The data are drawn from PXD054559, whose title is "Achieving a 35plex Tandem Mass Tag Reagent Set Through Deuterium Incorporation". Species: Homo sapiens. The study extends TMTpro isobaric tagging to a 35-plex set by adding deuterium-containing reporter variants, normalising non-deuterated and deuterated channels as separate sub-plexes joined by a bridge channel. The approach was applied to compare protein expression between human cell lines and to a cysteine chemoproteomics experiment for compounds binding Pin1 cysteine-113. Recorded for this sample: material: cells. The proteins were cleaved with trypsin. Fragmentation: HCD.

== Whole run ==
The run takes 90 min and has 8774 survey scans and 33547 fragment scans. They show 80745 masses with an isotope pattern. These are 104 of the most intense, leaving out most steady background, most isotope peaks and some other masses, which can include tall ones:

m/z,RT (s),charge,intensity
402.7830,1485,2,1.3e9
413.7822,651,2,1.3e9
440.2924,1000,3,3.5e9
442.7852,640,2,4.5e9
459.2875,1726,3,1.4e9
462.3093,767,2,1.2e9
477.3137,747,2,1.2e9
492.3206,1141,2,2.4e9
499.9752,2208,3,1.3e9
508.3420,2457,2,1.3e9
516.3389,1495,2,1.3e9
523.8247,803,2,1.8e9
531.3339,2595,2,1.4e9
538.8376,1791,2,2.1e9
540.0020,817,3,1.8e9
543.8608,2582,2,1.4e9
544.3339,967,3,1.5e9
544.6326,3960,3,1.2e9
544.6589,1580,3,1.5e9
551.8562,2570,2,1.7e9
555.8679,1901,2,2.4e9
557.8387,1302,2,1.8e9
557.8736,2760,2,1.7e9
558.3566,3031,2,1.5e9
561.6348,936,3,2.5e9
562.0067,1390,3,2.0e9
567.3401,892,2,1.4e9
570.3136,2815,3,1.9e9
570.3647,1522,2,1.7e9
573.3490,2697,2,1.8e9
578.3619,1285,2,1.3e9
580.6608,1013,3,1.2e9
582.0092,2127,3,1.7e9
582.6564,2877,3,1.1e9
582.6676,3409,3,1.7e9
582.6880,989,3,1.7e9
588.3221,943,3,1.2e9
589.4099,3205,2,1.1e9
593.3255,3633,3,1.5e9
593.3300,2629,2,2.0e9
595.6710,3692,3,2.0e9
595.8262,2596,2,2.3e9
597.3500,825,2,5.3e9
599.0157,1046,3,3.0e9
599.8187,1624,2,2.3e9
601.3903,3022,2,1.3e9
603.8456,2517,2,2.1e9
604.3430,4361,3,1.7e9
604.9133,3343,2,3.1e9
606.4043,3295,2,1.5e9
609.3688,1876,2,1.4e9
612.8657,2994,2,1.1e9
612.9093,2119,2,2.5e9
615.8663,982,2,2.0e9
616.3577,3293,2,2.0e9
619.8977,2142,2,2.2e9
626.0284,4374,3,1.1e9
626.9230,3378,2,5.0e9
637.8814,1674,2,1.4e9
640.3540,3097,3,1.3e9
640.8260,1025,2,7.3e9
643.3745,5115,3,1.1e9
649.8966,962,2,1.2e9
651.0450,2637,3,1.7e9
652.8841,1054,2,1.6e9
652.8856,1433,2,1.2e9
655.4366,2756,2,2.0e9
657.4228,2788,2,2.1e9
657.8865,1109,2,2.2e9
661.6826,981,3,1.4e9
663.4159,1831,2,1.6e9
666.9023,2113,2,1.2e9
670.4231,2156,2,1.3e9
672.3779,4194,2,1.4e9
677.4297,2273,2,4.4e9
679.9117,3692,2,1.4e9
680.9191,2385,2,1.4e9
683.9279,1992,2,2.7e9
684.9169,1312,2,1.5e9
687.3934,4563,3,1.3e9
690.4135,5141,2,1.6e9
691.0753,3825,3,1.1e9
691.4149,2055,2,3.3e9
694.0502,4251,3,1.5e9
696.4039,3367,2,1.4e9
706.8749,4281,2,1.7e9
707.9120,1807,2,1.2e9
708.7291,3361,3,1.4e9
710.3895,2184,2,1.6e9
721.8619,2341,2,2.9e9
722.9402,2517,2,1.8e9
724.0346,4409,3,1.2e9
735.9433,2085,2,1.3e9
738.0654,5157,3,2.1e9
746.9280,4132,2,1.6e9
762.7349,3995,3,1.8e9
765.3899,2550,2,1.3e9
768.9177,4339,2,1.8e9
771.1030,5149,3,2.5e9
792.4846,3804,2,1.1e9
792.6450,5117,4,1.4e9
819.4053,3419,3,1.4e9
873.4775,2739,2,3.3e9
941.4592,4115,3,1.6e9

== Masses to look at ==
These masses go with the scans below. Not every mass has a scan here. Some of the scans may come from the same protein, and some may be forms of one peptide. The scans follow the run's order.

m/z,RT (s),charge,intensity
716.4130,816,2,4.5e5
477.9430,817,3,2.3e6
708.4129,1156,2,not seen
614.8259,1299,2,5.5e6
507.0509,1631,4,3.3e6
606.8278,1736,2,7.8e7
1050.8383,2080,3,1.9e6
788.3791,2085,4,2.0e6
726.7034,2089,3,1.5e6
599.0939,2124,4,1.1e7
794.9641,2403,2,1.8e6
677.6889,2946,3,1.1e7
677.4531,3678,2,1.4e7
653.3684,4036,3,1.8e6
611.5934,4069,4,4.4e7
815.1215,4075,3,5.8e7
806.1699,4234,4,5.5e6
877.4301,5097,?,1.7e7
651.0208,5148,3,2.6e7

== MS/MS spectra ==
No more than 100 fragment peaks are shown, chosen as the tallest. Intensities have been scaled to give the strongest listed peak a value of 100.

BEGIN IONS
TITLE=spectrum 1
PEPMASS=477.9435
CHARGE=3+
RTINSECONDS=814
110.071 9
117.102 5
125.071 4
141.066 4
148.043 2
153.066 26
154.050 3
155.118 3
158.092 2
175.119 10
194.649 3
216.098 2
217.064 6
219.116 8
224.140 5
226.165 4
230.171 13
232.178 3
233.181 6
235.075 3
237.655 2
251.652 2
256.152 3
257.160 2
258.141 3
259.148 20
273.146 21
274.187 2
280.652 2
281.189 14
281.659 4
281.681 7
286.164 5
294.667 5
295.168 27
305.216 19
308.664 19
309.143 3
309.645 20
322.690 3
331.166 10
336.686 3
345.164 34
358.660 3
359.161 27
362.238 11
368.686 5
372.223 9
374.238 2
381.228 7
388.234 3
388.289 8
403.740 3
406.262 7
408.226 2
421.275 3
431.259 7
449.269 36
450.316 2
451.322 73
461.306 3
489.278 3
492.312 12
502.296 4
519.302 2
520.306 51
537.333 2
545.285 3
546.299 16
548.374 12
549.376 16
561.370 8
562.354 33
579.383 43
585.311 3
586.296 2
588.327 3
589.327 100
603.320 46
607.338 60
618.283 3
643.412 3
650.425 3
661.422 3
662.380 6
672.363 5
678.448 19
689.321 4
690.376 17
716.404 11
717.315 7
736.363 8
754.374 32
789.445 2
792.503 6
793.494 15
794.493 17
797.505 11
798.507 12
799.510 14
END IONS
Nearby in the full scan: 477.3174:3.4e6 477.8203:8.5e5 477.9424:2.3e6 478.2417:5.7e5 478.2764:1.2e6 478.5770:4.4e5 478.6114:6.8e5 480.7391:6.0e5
Best hit: [TMTpro]-GSASM[Oxidation]VQK[TMTpro]
Probability: 99%
Source protein: CXXC motif containing zinc binding protein (CZIB, Q9NWV4)
Fragment ions: 589.327: b4-H2O, 451.322: y1, 607.338: b4, 520.306: b3, 579.383: y2, 449.269: b2, 562.354: y2-NH3, 754.374: b5, 305.216: tag ion, 678.448: y3, 690.376: b5-CH4SO, 492.312: a3, 362.238: b1, 561.370: y2-H2O, 736.363: b5-H2O, 281.681: y2-NH3++, 431.259: b2-H2O, 217.064: SM[Oxidation]-H2O internal, 502.296: b3-H2O, 226.165: y1++, 421.275: a2, 235.075: SM[Oxidation] internal, 661.422: y3-NH3, 789.445: b6-CH4SO

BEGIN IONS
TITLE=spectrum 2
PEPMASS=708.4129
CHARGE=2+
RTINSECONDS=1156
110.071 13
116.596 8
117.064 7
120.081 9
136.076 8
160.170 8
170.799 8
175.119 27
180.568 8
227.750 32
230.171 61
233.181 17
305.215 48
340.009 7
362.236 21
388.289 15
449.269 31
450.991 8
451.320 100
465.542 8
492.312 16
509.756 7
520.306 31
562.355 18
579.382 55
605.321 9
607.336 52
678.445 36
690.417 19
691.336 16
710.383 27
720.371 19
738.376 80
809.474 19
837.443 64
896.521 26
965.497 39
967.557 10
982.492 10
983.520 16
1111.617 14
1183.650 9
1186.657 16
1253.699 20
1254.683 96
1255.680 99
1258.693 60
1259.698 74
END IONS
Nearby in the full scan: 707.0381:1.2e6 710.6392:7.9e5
Relative to scan 1, the neutral mass is about 16.00 Da lighter. Recurring here: that scan's b1, b2, b3, b4, y1, y2 and y3. Shifted by that mass: scan 1's b5 to 738.376.
Best hit: [TMTpro]-GSASMVQK[TMTpro]
Probability: 99%
Source protein: CXXC motif containing zinc binding protein (CZIB, Q9NWV4)
Fragment ions: 451.320: y1, 738.376: b5, 837.443: b6, 579.382: y2, 607.336: b4, 305.215: tag ion, 965.497: b7, 678.445: y3, 520.306: b3, 449.269: b2, 710.383: a5, 896.521: y5, 362.236: b1, 720.371: b5-H2O, 562.355: y2-NH3, 492.312: a3, 967.557: y6

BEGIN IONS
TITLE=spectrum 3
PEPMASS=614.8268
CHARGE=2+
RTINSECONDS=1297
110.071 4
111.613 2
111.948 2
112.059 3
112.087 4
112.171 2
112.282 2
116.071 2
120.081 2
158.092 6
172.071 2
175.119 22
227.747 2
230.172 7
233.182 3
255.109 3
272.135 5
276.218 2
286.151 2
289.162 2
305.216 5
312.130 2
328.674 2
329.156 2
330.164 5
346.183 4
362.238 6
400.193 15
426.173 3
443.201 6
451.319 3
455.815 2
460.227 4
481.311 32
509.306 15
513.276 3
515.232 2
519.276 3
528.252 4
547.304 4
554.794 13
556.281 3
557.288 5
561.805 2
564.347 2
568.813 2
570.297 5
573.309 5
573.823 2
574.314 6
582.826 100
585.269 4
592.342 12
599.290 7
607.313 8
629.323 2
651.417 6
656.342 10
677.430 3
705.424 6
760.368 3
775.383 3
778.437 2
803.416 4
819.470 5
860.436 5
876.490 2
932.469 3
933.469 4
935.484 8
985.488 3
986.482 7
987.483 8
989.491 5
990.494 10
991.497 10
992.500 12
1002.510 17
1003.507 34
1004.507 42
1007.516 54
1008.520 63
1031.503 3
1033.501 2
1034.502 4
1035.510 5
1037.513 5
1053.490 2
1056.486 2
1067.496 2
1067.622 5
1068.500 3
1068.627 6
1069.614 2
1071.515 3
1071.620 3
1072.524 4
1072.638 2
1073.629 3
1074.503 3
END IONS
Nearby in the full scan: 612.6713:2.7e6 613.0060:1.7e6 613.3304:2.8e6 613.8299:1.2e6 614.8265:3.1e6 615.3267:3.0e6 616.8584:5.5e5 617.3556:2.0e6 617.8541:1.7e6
Best hit: [TMTpro]-GFM[Oxidation]INGNR
Probability: 99%
Source protein: NADH dehydrogenase [ubiquinone] 1 alpha subcomplex assembly factor 3 (NDUFAF3, Q9BU61)
Fragment ions: 582.826: precursor-CH4SO++, 481.311: a2, 175.119: y1, 509.306: b2, 592.342: b3-CH4SO, 656.342: b3, 362.238: b1, 705.424: b4-CH4SO, 158.092: y1-NH3, 443.201: y4-NH3, 272.135: y2-NH3, 1037.513: b7-NH3, 573.309: y5, 819.470: b5-CH4SO, 305.216: tag ion, 112.087: imm R-NH3, 460.227: y4, 346.183: y3, 803.416: y7-CH4SO, 556.281: y5-NH3, 876.490: b6-CH4SO, 329.156: y3-NH3, 289.162: y2, 120.081: imm F

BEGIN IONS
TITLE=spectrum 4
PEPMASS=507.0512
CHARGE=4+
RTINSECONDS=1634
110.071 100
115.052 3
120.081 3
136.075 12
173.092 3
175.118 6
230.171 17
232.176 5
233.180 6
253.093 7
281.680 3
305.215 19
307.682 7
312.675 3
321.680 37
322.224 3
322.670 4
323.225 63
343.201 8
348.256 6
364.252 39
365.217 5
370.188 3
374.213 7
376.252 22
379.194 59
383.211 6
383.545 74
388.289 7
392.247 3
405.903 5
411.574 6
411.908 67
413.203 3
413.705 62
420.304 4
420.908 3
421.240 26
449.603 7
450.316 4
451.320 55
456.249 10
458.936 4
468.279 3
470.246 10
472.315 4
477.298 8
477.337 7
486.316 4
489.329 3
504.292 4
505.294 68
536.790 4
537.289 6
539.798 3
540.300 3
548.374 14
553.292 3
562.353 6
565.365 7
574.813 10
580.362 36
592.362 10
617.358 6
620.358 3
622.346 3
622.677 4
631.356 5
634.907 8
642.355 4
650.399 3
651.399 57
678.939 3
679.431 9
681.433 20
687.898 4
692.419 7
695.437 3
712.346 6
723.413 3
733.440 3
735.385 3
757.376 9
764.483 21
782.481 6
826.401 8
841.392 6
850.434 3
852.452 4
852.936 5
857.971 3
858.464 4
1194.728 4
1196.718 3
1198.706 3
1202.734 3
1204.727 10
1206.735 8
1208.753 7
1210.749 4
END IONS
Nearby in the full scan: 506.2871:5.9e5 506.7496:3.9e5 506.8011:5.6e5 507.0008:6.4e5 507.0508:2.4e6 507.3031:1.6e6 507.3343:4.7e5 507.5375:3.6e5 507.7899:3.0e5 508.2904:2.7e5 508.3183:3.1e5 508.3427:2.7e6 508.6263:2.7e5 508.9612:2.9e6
Best hit: [TMTpro]-EAHLEK[TMTpro]EEK[TMTpro]
Probability: 30%
Other possibilities: other (70%)
Source protein: Uncharacterized protein C4orf50 (C4orf50, Q6ZRC1), if the peptide is right
Fragment ions: 110.071: imm H, 505.294: b2, 451.320: y1, 321.680: b3++, 580.362: y2, 305.215: tag ion, 477.298: a2, 692.419: y6++, 562.353: y2-H2O, 642.355: b3, 723.413: b7++, 281.680: y2-H2O++, 312.675: b3-H2O++

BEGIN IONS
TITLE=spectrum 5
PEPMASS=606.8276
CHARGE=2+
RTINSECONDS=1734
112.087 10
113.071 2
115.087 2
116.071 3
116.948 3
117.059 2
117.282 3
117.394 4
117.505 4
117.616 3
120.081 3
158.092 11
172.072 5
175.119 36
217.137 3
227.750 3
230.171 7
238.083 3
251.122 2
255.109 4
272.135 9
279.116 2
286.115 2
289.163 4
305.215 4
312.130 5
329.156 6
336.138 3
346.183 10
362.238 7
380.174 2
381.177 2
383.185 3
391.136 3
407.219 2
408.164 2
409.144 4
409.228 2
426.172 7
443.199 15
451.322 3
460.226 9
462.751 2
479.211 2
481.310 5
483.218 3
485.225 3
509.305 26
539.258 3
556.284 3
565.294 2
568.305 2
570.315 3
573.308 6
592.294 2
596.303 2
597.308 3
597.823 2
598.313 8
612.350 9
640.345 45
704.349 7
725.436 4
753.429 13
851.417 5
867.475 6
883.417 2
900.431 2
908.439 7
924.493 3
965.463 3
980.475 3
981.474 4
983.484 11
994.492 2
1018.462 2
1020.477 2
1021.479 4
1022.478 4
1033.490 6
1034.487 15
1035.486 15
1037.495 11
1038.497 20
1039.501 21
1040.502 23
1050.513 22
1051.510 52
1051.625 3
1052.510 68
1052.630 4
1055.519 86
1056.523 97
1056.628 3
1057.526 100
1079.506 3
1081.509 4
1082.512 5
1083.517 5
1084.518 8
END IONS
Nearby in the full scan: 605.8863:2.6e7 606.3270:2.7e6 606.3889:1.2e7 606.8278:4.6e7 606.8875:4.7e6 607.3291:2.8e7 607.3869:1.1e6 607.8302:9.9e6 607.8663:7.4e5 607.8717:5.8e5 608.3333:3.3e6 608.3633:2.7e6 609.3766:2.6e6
Relative to scan 3, this peptide measures about 16.00 Da lighter. Shared peaks include scan 3's b1, b2, y1, y2, y3, y4 and y5. Shifted by that mass: that scan's b3 to 640.345.
Best hit: [TMTpro]-GFMINGNR
Probability: 99%
Source protein: NADH dehydrogenase [ubiquinone] 1 alpha subcomplex assembly factor 3 (NDUFAF3, Q9BU61)
Fragment ions: 640.345: b3, 175.119: y1, 509.305: b2, 443.199: y4-NH3, 753.429: b4, 158.092: y1-NH3, 112.087: imm R-NH3, 346.183: y3, 272.135: y2-NH3, 460.226: y4, 612.350: a3, 598.313: precursor-NH3++, 362.238: b1, 704.349: y6, 867.475: b5, 573.308: y5, 329.156: y3-NH3, 481.310: a2, 851.417: y7, 305.215: tag ion, 289.163: y2, 725.436: a4, 120.081: imm F, 924.493: b6, 556.284: y5-NH3, 286.115: NGN internal, 597.823: precursor-H2O++

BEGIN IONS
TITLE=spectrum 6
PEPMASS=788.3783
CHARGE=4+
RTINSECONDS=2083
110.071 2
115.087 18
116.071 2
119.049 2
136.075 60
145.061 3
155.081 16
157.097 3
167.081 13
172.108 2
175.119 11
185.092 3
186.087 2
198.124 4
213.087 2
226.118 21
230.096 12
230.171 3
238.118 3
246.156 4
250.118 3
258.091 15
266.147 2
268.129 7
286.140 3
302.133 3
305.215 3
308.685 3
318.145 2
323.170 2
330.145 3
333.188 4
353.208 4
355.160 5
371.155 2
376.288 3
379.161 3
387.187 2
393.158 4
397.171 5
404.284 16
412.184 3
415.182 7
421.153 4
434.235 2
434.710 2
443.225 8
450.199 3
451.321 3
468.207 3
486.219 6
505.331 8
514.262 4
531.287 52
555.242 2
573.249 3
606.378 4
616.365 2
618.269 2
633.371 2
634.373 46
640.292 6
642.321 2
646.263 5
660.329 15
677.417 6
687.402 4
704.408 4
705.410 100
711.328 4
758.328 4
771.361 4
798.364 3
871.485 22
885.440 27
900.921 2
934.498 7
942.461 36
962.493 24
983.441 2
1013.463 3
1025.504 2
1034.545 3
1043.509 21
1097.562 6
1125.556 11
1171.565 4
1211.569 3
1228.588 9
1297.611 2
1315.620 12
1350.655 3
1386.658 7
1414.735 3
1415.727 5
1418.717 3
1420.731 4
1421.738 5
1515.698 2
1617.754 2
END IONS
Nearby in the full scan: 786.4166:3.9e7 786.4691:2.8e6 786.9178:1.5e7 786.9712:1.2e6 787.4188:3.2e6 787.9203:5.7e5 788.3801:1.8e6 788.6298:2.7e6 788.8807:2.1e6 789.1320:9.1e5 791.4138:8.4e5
Best hit: [TMTpro]-VTEAPC[Carbamidomethyl]YPGAPSTEASGQTGPQEPTSAR
Probability: 99%
Source protein: Alpha-taxilin (TXLNA, P40222)
Fragment ions: 705.410: b4, 136.075: imm Y, 531.287: y5, 634.373: b3, 942.461: y9, 885.440: y8, 962.493: b6, 1043.509: y10, 226.118: PQ internal, 155.081: PG internal, 404.284: b1, 258.091: PC[Carbamidomethyl] internal, 660.329: y6, 167.081: PS-H2O internal, 1315.620: y13, 230.096: PC[Carbamidomethyl]-CO internal, 175.119: y1, 1125.556: b7, 1228.588: y12, 505.331: b2, 443.225: y8++, 1386.658: y14, 415.182: PSTE internal, 934.498: a6, 268.129: PST-H2O internal, 677.417: a4, 1097.562: a7, 486.219: PSTEA internal, 640.292: PQEPTS internal, 355.160: PQE internal, 646.263: PC[Carbamidomethyl]YPGA internal, 1171.565: y11, 606.378: a3, 771.361: y7-NH3, 687.402: b4-H2O, 514.262: y5-NH3, 246.156: y2, 333.188: y3, 421.153: PC[Carbamidomethyl]Y internal, 198.124: PQ-CO internal, 185.092: PS internal, 376.288: a1, 305.215: tag ion, 1211.569: y12-NH3, 286.140: PST internal, 157.097: PS-CO internal, 573.249: PSTEAS internal, 145.061: SG internal, 412.184: GPQE internal, 1350.655: b10, 302.133: TEA internal, 1025.504: y10-H2O, 1297.611: y13-H2O, 642.321: y6-H2O, 186.087: GQ internal, 1515.698: y15, 434.235: y4, 318.145: YPG internal, 434.710: y8-NH3++, 900.921: y18++, 616.365: b3-H2O, 323.170: PGAP internal, 266.147: y5++

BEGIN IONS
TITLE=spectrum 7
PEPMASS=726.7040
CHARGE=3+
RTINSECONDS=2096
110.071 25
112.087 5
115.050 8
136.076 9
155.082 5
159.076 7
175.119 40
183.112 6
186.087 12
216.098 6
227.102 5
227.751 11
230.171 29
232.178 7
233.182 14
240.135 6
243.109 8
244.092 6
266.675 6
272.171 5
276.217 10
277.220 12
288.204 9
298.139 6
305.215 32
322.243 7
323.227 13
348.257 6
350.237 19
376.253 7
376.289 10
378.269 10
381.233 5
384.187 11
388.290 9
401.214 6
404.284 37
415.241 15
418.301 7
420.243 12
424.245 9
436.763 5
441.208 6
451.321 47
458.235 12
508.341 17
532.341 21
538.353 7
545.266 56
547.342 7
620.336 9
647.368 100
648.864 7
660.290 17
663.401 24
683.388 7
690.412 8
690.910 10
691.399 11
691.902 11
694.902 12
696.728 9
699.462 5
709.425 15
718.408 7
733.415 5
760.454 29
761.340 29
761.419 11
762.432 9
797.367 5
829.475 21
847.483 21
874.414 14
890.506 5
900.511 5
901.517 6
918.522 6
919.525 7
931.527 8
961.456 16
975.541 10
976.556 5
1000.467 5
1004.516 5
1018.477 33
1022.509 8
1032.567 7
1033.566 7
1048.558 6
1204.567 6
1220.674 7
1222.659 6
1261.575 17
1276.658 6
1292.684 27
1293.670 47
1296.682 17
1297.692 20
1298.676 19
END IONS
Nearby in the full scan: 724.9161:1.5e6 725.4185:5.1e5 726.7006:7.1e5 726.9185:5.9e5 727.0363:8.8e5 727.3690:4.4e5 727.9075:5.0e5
Best hit: [TMTpro]-VQDLSAGGQGSLTDSGPER
Probability: 99%
Source protein: Alpha-taxilin (TXLNA, P40222)
Fragment ions: 647.368: b3, 545.266: y5, 175.119: y1, 404.284: b1, 1018.477: y10, 305.215: tag ion, 760.454: b4, 761.340: y7, 532.341: b2, 829.475: b5-H2O, 847.483: b5, 660.290: y6, 961.456: y9, 458.235: y4, 186.087: AGG internal, 384.187: y3-NH3, 376.289: a1, 975.541: b7, 243.109: GGQ internal, 1033.566: b8 isotope, 1032.567: b8, 919.525: b6 isotope, 401.214: y3, 918.522: b6, 441.208: y4-NH3, 216.098: SAG internal, 1000.467: y10-H2O, 900.511: b6-H2O, 112.087: imm R-NH3

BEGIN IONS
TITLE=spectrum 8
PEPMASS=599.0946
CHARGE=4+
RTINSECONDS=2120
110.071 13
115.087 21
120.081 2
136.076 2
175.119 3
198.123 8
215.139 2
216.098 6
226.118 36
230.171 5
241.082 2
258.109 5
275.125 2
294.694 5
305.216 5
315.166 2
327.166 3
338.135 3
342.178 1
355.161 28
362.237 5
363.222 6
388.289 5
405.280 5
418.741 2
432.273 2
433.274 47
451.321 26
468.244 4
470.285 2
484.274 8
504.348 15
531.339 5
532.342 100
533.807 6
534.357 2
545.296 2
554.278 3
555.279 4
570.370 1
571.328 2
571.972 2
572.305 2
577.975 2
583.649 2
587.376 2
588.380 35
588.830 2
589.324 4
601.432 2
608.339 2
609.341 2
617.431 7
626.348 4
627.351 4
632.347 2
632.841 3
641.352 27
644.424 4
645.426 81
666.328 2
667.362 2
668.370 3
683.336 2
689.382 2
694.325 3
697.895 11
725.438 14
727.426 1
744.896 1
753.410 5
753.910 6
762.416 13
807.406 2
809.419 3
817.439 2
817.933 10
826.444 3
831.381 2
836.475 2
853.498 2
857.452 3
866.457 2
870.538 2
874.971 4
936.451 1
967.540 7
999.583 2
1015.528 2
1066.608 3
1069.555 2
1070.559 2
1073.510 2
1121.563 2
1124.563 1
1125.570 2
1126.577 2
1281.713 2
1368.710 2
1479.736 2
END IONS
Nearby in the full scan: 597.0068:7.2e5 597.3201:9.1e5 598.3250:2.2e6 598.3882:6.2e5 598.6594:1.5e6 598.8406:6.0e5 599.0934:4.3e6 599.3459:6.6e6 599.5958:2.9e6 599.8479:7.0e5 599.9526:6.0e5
Best hit: [TMTpro]-GAVLPQEISQVNQHHK[TMTpro]
Probability: 99%
Source protein: 5'-3' exoribonuclease 1 (XRN1, Q8IZH2)
Fragment ions: 532.342: b3, 645.426: b4, 433.274: b2, 226.118: PQ internal, 588.380: y2, 355.161: PQE internal, 641.352: y8++, 451.321: y1, 504.348: a3, 725.438: y3, 762.416: y10++, 110.071: imm H, 697.895: y9++, 817.933: y11-NH3++, 198.123: PQ-CO internal, 484.274: y5++, 617.431: a4, 967.540: y5, 216.098: SQ internal, 363.222: y3++, 753.910: y10-NH3++, 533.807: y6++, 405.280: a2, 305.216: tag ion, 362.237: b1, 294.694: y2++, 753.410: y10-H2O++, 258.109: QE internal, 874.971: y12++, 589.324: y7-NH3++, 468.244: LPQE internal, 555.279: PQEIS internal, 632.841: y8-NH3++, 826.444: y11++, 1066.608: y6, 632.347: y8-H2O++, 836.475: y4-NH3, 999.583: b7, 689.382: y9-NH3++, 583.649: y12+++, 315.166: SQV internal, 853.498: y4, 817.439: y11-H2O++, 275.125: HH internal, 418.741: y4-NH3++, 870.538: b6, 683.336: PQEISQ internal, 866.457: y12-NH3++, 342.178: QVN internal, 570.370: y2-H2O

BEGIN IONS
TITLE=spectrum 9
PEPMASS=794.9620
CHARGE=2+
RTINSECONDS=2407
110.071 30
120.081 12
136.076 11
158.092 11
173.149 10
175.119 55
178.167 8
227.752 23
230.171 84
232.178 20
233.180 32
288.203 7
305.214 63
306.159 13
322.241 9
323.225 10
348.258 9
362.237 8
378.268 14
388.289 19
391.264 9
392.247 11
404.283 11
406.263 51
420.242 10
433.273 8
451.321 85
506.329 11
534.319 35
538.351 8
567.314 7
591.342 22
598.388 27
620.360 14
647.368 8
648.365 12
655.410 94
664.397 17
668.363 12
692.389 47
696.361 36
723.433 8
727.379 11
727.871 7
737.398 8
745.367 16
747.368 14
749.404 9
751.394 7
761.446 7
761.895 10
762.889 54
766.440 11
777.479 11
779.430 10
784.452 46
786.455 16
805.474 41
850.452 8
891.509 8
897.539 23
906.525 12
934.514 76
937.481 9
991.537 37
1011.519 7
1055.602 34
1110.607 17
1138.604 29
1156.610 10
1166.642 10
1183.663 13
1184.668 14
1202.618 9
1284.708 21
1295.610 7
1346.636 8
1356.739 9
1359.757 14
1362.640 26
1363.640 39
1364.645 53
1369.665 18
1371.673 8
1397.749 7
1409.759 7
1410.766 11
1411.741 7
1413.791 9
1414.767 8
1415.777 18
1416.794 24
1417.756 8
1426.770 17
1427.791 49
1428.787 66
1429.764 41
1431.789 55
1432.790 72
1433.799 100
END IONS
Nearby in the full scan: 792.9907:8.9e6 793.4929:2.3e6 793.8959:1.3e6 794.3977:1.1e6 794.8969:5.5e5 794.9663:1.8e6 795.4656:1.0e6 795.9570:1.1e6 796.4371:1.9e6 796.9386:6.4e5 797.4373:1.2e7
Best hit: [TMTpro]-TQGTLEGFK[TMTpro]
Probability: 99%
Source protein: Pericentrin (PCNT, O95613)
Fragment ions: 655.410: y3, 451.321: y1, 934.514: b6, 305.214: tag ion, 406.263: b1, 692.389: b4, 784.452: y4, 805.474: b5, 991.537: b7, 534.319: b2, 1055.602: y7, 1138.604: b8, 598.388: y2, 897.539: y5, 591.342: b3, 664.397: a4, 1110.607: a8, 786.455: precursor-NH3++, 1184.668: y8 isotope, 378.268: a1, 1183.663: y8, 120.081: imm F, 906.525: a6, 506.329: a2, 766.440: y4-H2O, 777.479: a5, 1166.642: y8-NH3

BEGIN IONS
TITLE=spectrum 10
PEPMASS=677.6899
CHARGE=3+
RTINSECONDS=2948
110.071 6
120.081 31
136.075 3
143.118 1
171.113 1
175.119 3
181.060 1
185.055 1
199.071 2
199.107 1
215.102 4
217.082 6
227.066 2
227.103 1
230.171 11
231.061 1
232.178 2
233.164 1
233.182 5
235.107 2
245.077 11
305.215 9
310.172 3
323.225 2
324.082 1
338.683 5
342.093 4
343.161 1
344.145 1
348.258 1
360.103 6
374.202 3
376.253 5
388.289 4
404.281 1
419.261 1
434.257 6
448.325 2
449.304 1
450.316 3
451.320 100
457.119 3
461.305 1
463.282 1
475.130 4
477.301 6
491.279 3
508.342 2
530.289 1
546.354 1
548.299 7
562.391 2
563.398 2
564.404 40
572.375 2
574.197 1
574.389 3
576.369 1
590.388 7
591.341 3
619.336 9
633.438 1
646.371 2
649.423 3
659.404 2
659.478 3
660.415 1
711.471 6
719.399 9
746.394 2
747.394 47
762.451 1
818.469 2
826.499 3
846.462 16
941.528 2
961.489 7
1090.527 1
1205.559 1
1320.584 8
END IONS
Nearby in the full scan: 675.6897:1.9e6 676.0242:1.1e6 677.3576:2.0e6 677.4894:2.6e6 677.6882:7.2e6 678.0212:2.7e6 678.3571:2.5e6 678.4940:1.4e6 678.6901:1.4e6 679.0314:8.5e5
Best hit: [TMTpro]-EGGAGAVDEDDFIK[TMTpro]
Probability: 99%
Source protein: CLIP-associating protein 2 (CLASP2, O75122)
Fragment ions: 451.320: y1, 747.394: b6, 564.404: y2, 120.081: imm F, 846.462: b7, 245.077: DE internal, 619.336: b4, 719.399: a6, 305.215: tag ion, 1320.584: b11, 961.489: b8, 548.299: b3, 711.471: y3, 217.082: DE-CO internal, 360.103: DED internal, 434.257: b1, 475.130: DEDD internal, 342.093: DED-H2O internal, 215.102: VD internal, 491.279: b2, 591.341: a4, 826.499: y4, 818.469: a7, 941.528: y5, 227.066: DE-H2O internal, 463.282: a2, 231.061: DD internal, 1205.559: b10, 530.289: b3-H2O, 143.118: AV-CO internal, 171.113: AV internal, 1090.527: b9, 344.145: VDE internal, 343.161: GAVD internal

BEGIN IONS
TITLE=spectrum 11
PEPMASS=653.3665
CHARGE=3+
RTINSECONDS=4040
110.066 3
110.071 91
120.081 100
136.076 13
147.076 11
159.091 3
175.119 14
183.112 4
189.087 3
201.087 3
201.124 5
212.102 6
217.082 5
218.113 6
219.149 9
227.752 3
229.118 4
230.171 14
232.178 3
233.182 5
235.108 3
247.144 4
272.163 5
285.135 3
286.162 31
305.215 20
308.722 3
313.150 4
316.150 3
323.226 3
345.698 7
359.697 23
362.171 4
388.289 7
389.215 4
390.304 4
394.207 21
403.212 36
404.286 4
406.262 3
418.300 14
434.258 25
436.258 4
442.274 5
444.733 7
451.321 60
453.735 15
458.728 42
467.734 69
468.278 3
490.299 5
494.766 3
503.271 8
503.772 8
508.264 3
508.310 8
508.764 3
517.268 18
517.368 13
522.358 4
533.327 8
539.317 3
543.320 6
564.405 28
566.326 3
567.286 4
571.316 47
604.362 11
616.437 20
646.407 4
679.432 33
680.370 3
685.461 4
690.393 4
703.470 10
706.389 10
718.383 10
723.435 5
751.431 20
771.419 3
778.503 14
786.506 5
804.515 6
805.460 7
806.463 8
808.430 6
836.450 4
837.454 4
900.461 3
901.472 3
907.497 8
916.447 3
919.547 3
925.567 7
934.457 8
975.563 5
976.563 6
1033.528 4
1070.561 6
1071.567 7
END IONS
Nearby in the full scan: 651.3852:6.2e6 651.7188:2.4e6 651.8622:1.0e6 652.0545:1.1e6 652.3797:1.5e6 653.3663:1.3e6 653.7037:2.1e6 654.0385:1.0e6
Best hit: [TMTpro]-EHFSEVFVDLK[TMTpro]
Probability: 99%
Source protein: 5'-3' exoribonuclease 1 (XRN1, Q8IZH2)
Fragment ions: 120.081: imm F, 110.071: imm H, 467.734: b5++, 451.321: y1, 571.316: b2, 458.728: b5-H2O++, 403.212: b4++, 679.432: y3, 286.162: b2++, 564.405: y2, 434.258: b1, 359.697: b3++, 394.207: b4-H2O++, 305.215: tag ion, 517.268: b6++, 778.503: y4, 718.383: b3, 219.149: VF-CO internal, 934.457: b5, 925.567: y5, 543.320: a2, 201.124: EV-CO internal, 217.082: SE internal, 690.393: a3, 229.118: EV internal, 1033.528: b6, 362.171: FVD internal, 247.144: VF internal, 189.087: SE-CO internal, 508.764: b6-H2O++ isotope, 916.447: b5-H2O, 508.264: b6-H2O++, 316.150: SEV internal, 235.108: FS internal, 285.135: HF internal, 406.262: a1

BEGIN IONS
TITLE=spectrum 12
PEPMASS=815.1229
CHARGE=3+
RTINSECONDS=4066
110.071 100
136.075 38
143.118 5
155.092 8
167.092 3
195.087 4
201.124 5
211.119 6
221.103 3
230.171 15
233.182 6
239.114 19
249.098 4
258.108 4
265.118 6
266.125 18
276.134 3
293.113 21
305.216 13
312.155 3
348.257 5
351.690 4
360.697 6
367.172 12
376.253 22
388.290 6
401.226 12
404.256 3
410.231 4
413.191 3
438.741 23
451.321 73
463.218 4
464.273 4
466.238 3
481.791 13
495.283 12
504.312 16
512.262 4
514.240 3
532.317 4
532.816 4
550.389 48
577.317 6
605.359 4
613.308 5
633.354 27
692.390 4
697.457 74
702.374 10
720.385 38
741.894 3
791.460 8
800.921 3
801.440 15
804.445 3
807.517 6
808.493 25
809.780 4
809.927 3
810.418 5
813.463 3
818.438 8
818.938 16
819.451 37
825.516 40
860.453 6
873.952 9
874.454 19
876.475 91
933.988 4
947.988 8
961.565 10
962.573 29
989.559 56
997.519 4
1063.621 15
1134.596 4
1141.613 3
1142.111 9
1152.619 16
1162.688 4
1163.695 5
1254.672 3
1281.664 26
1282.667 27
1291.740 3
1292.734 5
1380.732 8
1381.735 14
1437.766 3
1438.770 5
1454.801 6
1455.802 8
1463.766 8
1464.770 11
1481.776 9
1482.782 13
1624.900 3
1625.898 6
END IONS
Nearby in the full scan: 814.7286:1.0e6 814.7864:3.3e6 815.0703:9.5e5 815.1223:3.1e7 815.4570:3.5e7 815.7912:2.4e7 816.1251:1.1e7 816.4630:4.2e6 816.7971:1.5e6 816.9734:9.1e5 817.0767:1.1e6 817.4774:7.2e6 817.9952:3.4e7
Best hit: [TMTpro]-AQESVGIYEVTHQFVK[TMTpro]
Probability: 99%
Source protein: CXXC motif containing zinc binding protein (CZIB, Q9NWV4)
Fragment ions: 110.071: imm H, 876.475: b6, 697.457: y3, 451.321: y1, 989.559: b7, 550.389: y2, 825.516: y4, 136.075: imm Y, 720.385: b4, 819.451: b5, 962.573: y5, 633.354: b3, 1282.667: b9 isotope, 1281.664: b9, 808.493: y4-NH3, 376.253: b1, 293.113: YE internal, 239.114: TH internal, 266.125: HQ internal, 1152.619: b8, 504.312: b2, 801.440: b5-H2O, 1063.621: y6, 1381.735: b10 isotope, 481.791: y5++, 1482.782: b11 isotope, 305.216: tag ion, 367.172: THQ internal, 1464.770: b11-NH3, 961.565: a7, 702.374: b4-H2O, 1481.776: b11, 873.952: b13++, 791.460: a5, 1380.732: b10, 1463.766: b11-H2O, 1455.802: y9 isotope, 211.119: TH-CO internal, 265.118: YE-CO internal, 1454.801: y9, 201.124: VT internal, 348.257: a1, 1438.770: y9-NH3 isotope, 1292.734: y8 isotope, 532.816: y6++ isotope, 692.390: a4, 512.262: HQFV internal, 463.218: GIYE internal, 258.108: QE internal, 532.317: y6++, 605.359: a3, 1162.688: y7, 800.921: b12-H2O++, 276.134: QF internal, 413.191: HQF internal, 514.240: THQF internal, 221.103: TH-H2O internal, 1291.740: y8, 804.445: y11-NH3++, 1437.766: y9-NH3, 466.238: VTHQ internal, 1624.900: y11, 809.927: b12++

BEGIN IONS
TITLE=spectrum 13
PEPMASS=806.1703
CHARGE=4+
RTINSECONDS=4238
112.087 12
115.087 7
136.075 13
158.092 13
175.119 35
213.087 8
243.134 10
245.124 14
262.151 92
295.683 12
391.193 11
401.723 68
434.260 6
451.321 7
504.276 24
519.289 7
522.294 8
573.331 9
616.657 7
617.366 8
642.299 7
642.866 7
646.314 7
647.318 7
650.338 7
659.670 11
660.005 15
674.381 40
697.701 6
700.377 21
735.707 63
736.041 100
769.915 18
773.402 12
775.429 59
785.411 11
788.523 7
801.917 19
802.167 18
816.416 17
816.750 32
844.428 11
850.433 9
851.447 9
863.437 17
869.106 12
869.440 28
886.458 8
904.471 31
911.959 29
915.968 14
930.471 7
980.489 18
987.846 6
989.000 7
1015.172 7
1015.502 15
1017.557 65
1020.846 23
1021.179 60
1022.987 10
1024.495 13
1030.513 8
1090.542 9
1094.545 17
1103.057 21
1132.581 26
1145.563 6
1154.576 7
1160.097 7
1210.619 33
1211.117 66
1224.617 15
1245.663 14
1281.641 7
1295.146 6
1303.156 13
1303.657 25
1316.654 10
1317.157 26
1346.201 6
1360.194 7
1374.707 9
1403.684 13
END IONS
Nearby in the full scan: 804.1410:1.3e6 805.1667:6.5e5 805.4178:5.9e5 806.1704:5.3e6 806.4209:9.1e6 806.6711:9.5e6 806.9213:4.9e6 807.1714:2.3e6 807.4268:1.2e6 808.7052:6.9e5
Best hit: [TMTpro]-ERPDLQLQDRYEEIDLETGILESR
Probability: 99%
Source protein: General transcription factor 3C polypeptide 1 (GTF3C1, Q12789)
Fragment ions: 736.041: b15+++ isotope, 262.151: y2, 401.723: b4++, 1211.117: y20++ isotope, 1017.557: y9, 735.707: b15+++, 775.429: y7, 674.381: y6, 175.119: y1, 1210.619: y20++, 816.750: b17+++ isotope, 904.471: y8, 911.959: y15++, 869.440: b19+++ isotope, 1317.157: y22++ isotope, 1132.581: y10, 1303.657: b19++ isotope, 504.276: y4, 700.377: b9++, 1103.057: b15++, 801.917: precursor-NH3++++, 980.489: b13-NH3++, 769.915: b10-NH3++, 802.167: precursor-NH3++++ isotope, 1094.545: b15-NH3++, 816.416: b17+++, 660.005: b13+++ isotope, 1245.663: y11, 245.124: y2-NH3, 915.968: b12-NH3++, 1303.156: b19++, 1024.495: y17-H2O++, 158.092: y1-NH3, 136.075: imm Y, 869.106: b19+++, 773.402: b16+++, 295.683: b2++, 112.087: imm R-NH3, 659.670: b13+++, 785.411: b4-NH3, 391.193: y3, 243.134: EI internal, 1316.654: y22++, 1374.707: y12, 573.331: b2-NH3, 851.447: b11-NH3++, 522.294: b6++, 213.087: PD internal, 617.366: y5, 886.458: y8-H2O, 616.657: b12+++, 989.000: b13++, 642.866: b8++, 519.289: b10+++, 1145.563: y19-NH3++, 434.260: b1

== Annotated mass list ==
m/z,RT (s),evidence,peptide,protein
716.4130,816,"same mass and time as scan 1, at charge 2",[TMTpro]-GSASM[Oxidation]VQK[TMTpro],CZIB
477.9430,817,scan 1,[TMTpro]-GSASM[Oxidation]VQK[TMTpro],CZIB
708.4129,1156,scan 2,[TMTpro]-GSASMVQK[TMTpro],CZIB
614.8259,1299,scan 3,[TMTpro]-GFM[Oxidation]INGNR,NDUFAF3
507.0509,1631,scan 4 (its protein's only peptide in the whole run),[TMTpro]-EAHLEK[TMTpro]EEK[TMTpro] (only a guess),"C4orf50, if the peptide is right (rests on one peptide)"
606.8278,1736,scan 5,[TMTpro]-GFMINGNR,NDUFAF3
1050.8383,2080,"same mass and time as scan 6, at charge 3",[TMTpro]-VTEAPC[Carbamidomethyl]YPGAPSTEASGQTGPQEPTSAR,TXLNA
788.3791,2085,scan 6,[TMTpro]-VTEAPC[Carbamidomethyl]YPGAPSTEASGQTGPQEPTSAR,TXLNA
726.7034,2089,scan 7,[TMTpro]-VQDLSAGGQGSLTDSGPER,TXLNA
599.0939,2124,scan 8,[TMTpro]-GAVLPQEISQVNQHHK[TMTpro],XRN1
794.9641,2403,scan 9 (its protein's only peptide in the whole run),[TMTpro]-TQGTLEGFK[TMTpro],PCNT (rests on one peptide)
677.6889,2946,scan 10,[TMTpro]-EGGAGAVDEDDFIK[TMTpro],CLASP2
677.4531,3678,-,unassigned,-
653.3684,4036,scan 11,[TMTpro]-EHFSEVFVDLK[TMTpro],XRN1
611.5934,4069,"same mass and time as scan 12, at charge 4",[TMTpro]-AQESVGIYEVTHQFVK[TMTpro],CZIB
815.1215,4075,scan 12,[TMTpro]-AQESVGIYEVTHQFVK[TMTpro],CZIB
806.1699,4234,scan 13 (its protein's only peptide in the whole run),[TMTpro]-ERPDLQLQDRYEEIDLETGILESR,GTF3C1 (rests on one peptide)
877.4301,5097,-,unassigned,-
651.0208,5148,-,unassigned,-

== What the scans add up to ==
- Scans 1, 2 and 12: 2 peptides of CXXC motif containing zinc binding protein (CZIB, Q9NWV4). These scans cover residues 59-66 and 144-159 of its 160 residues.
- Scans 6 and 7: 2 peptides of Alpha-taxilin (TXLNA, P40222). These scans cover residues 485-503 and 518-545 of its 546 residues.
- Scans 8 and 11: 2 peptides of 5'-3' exoribonuclease 1 (XRN1, Q8IZH2). These scans cover residues 349-359 and 1257-1272 of its 1706 residues.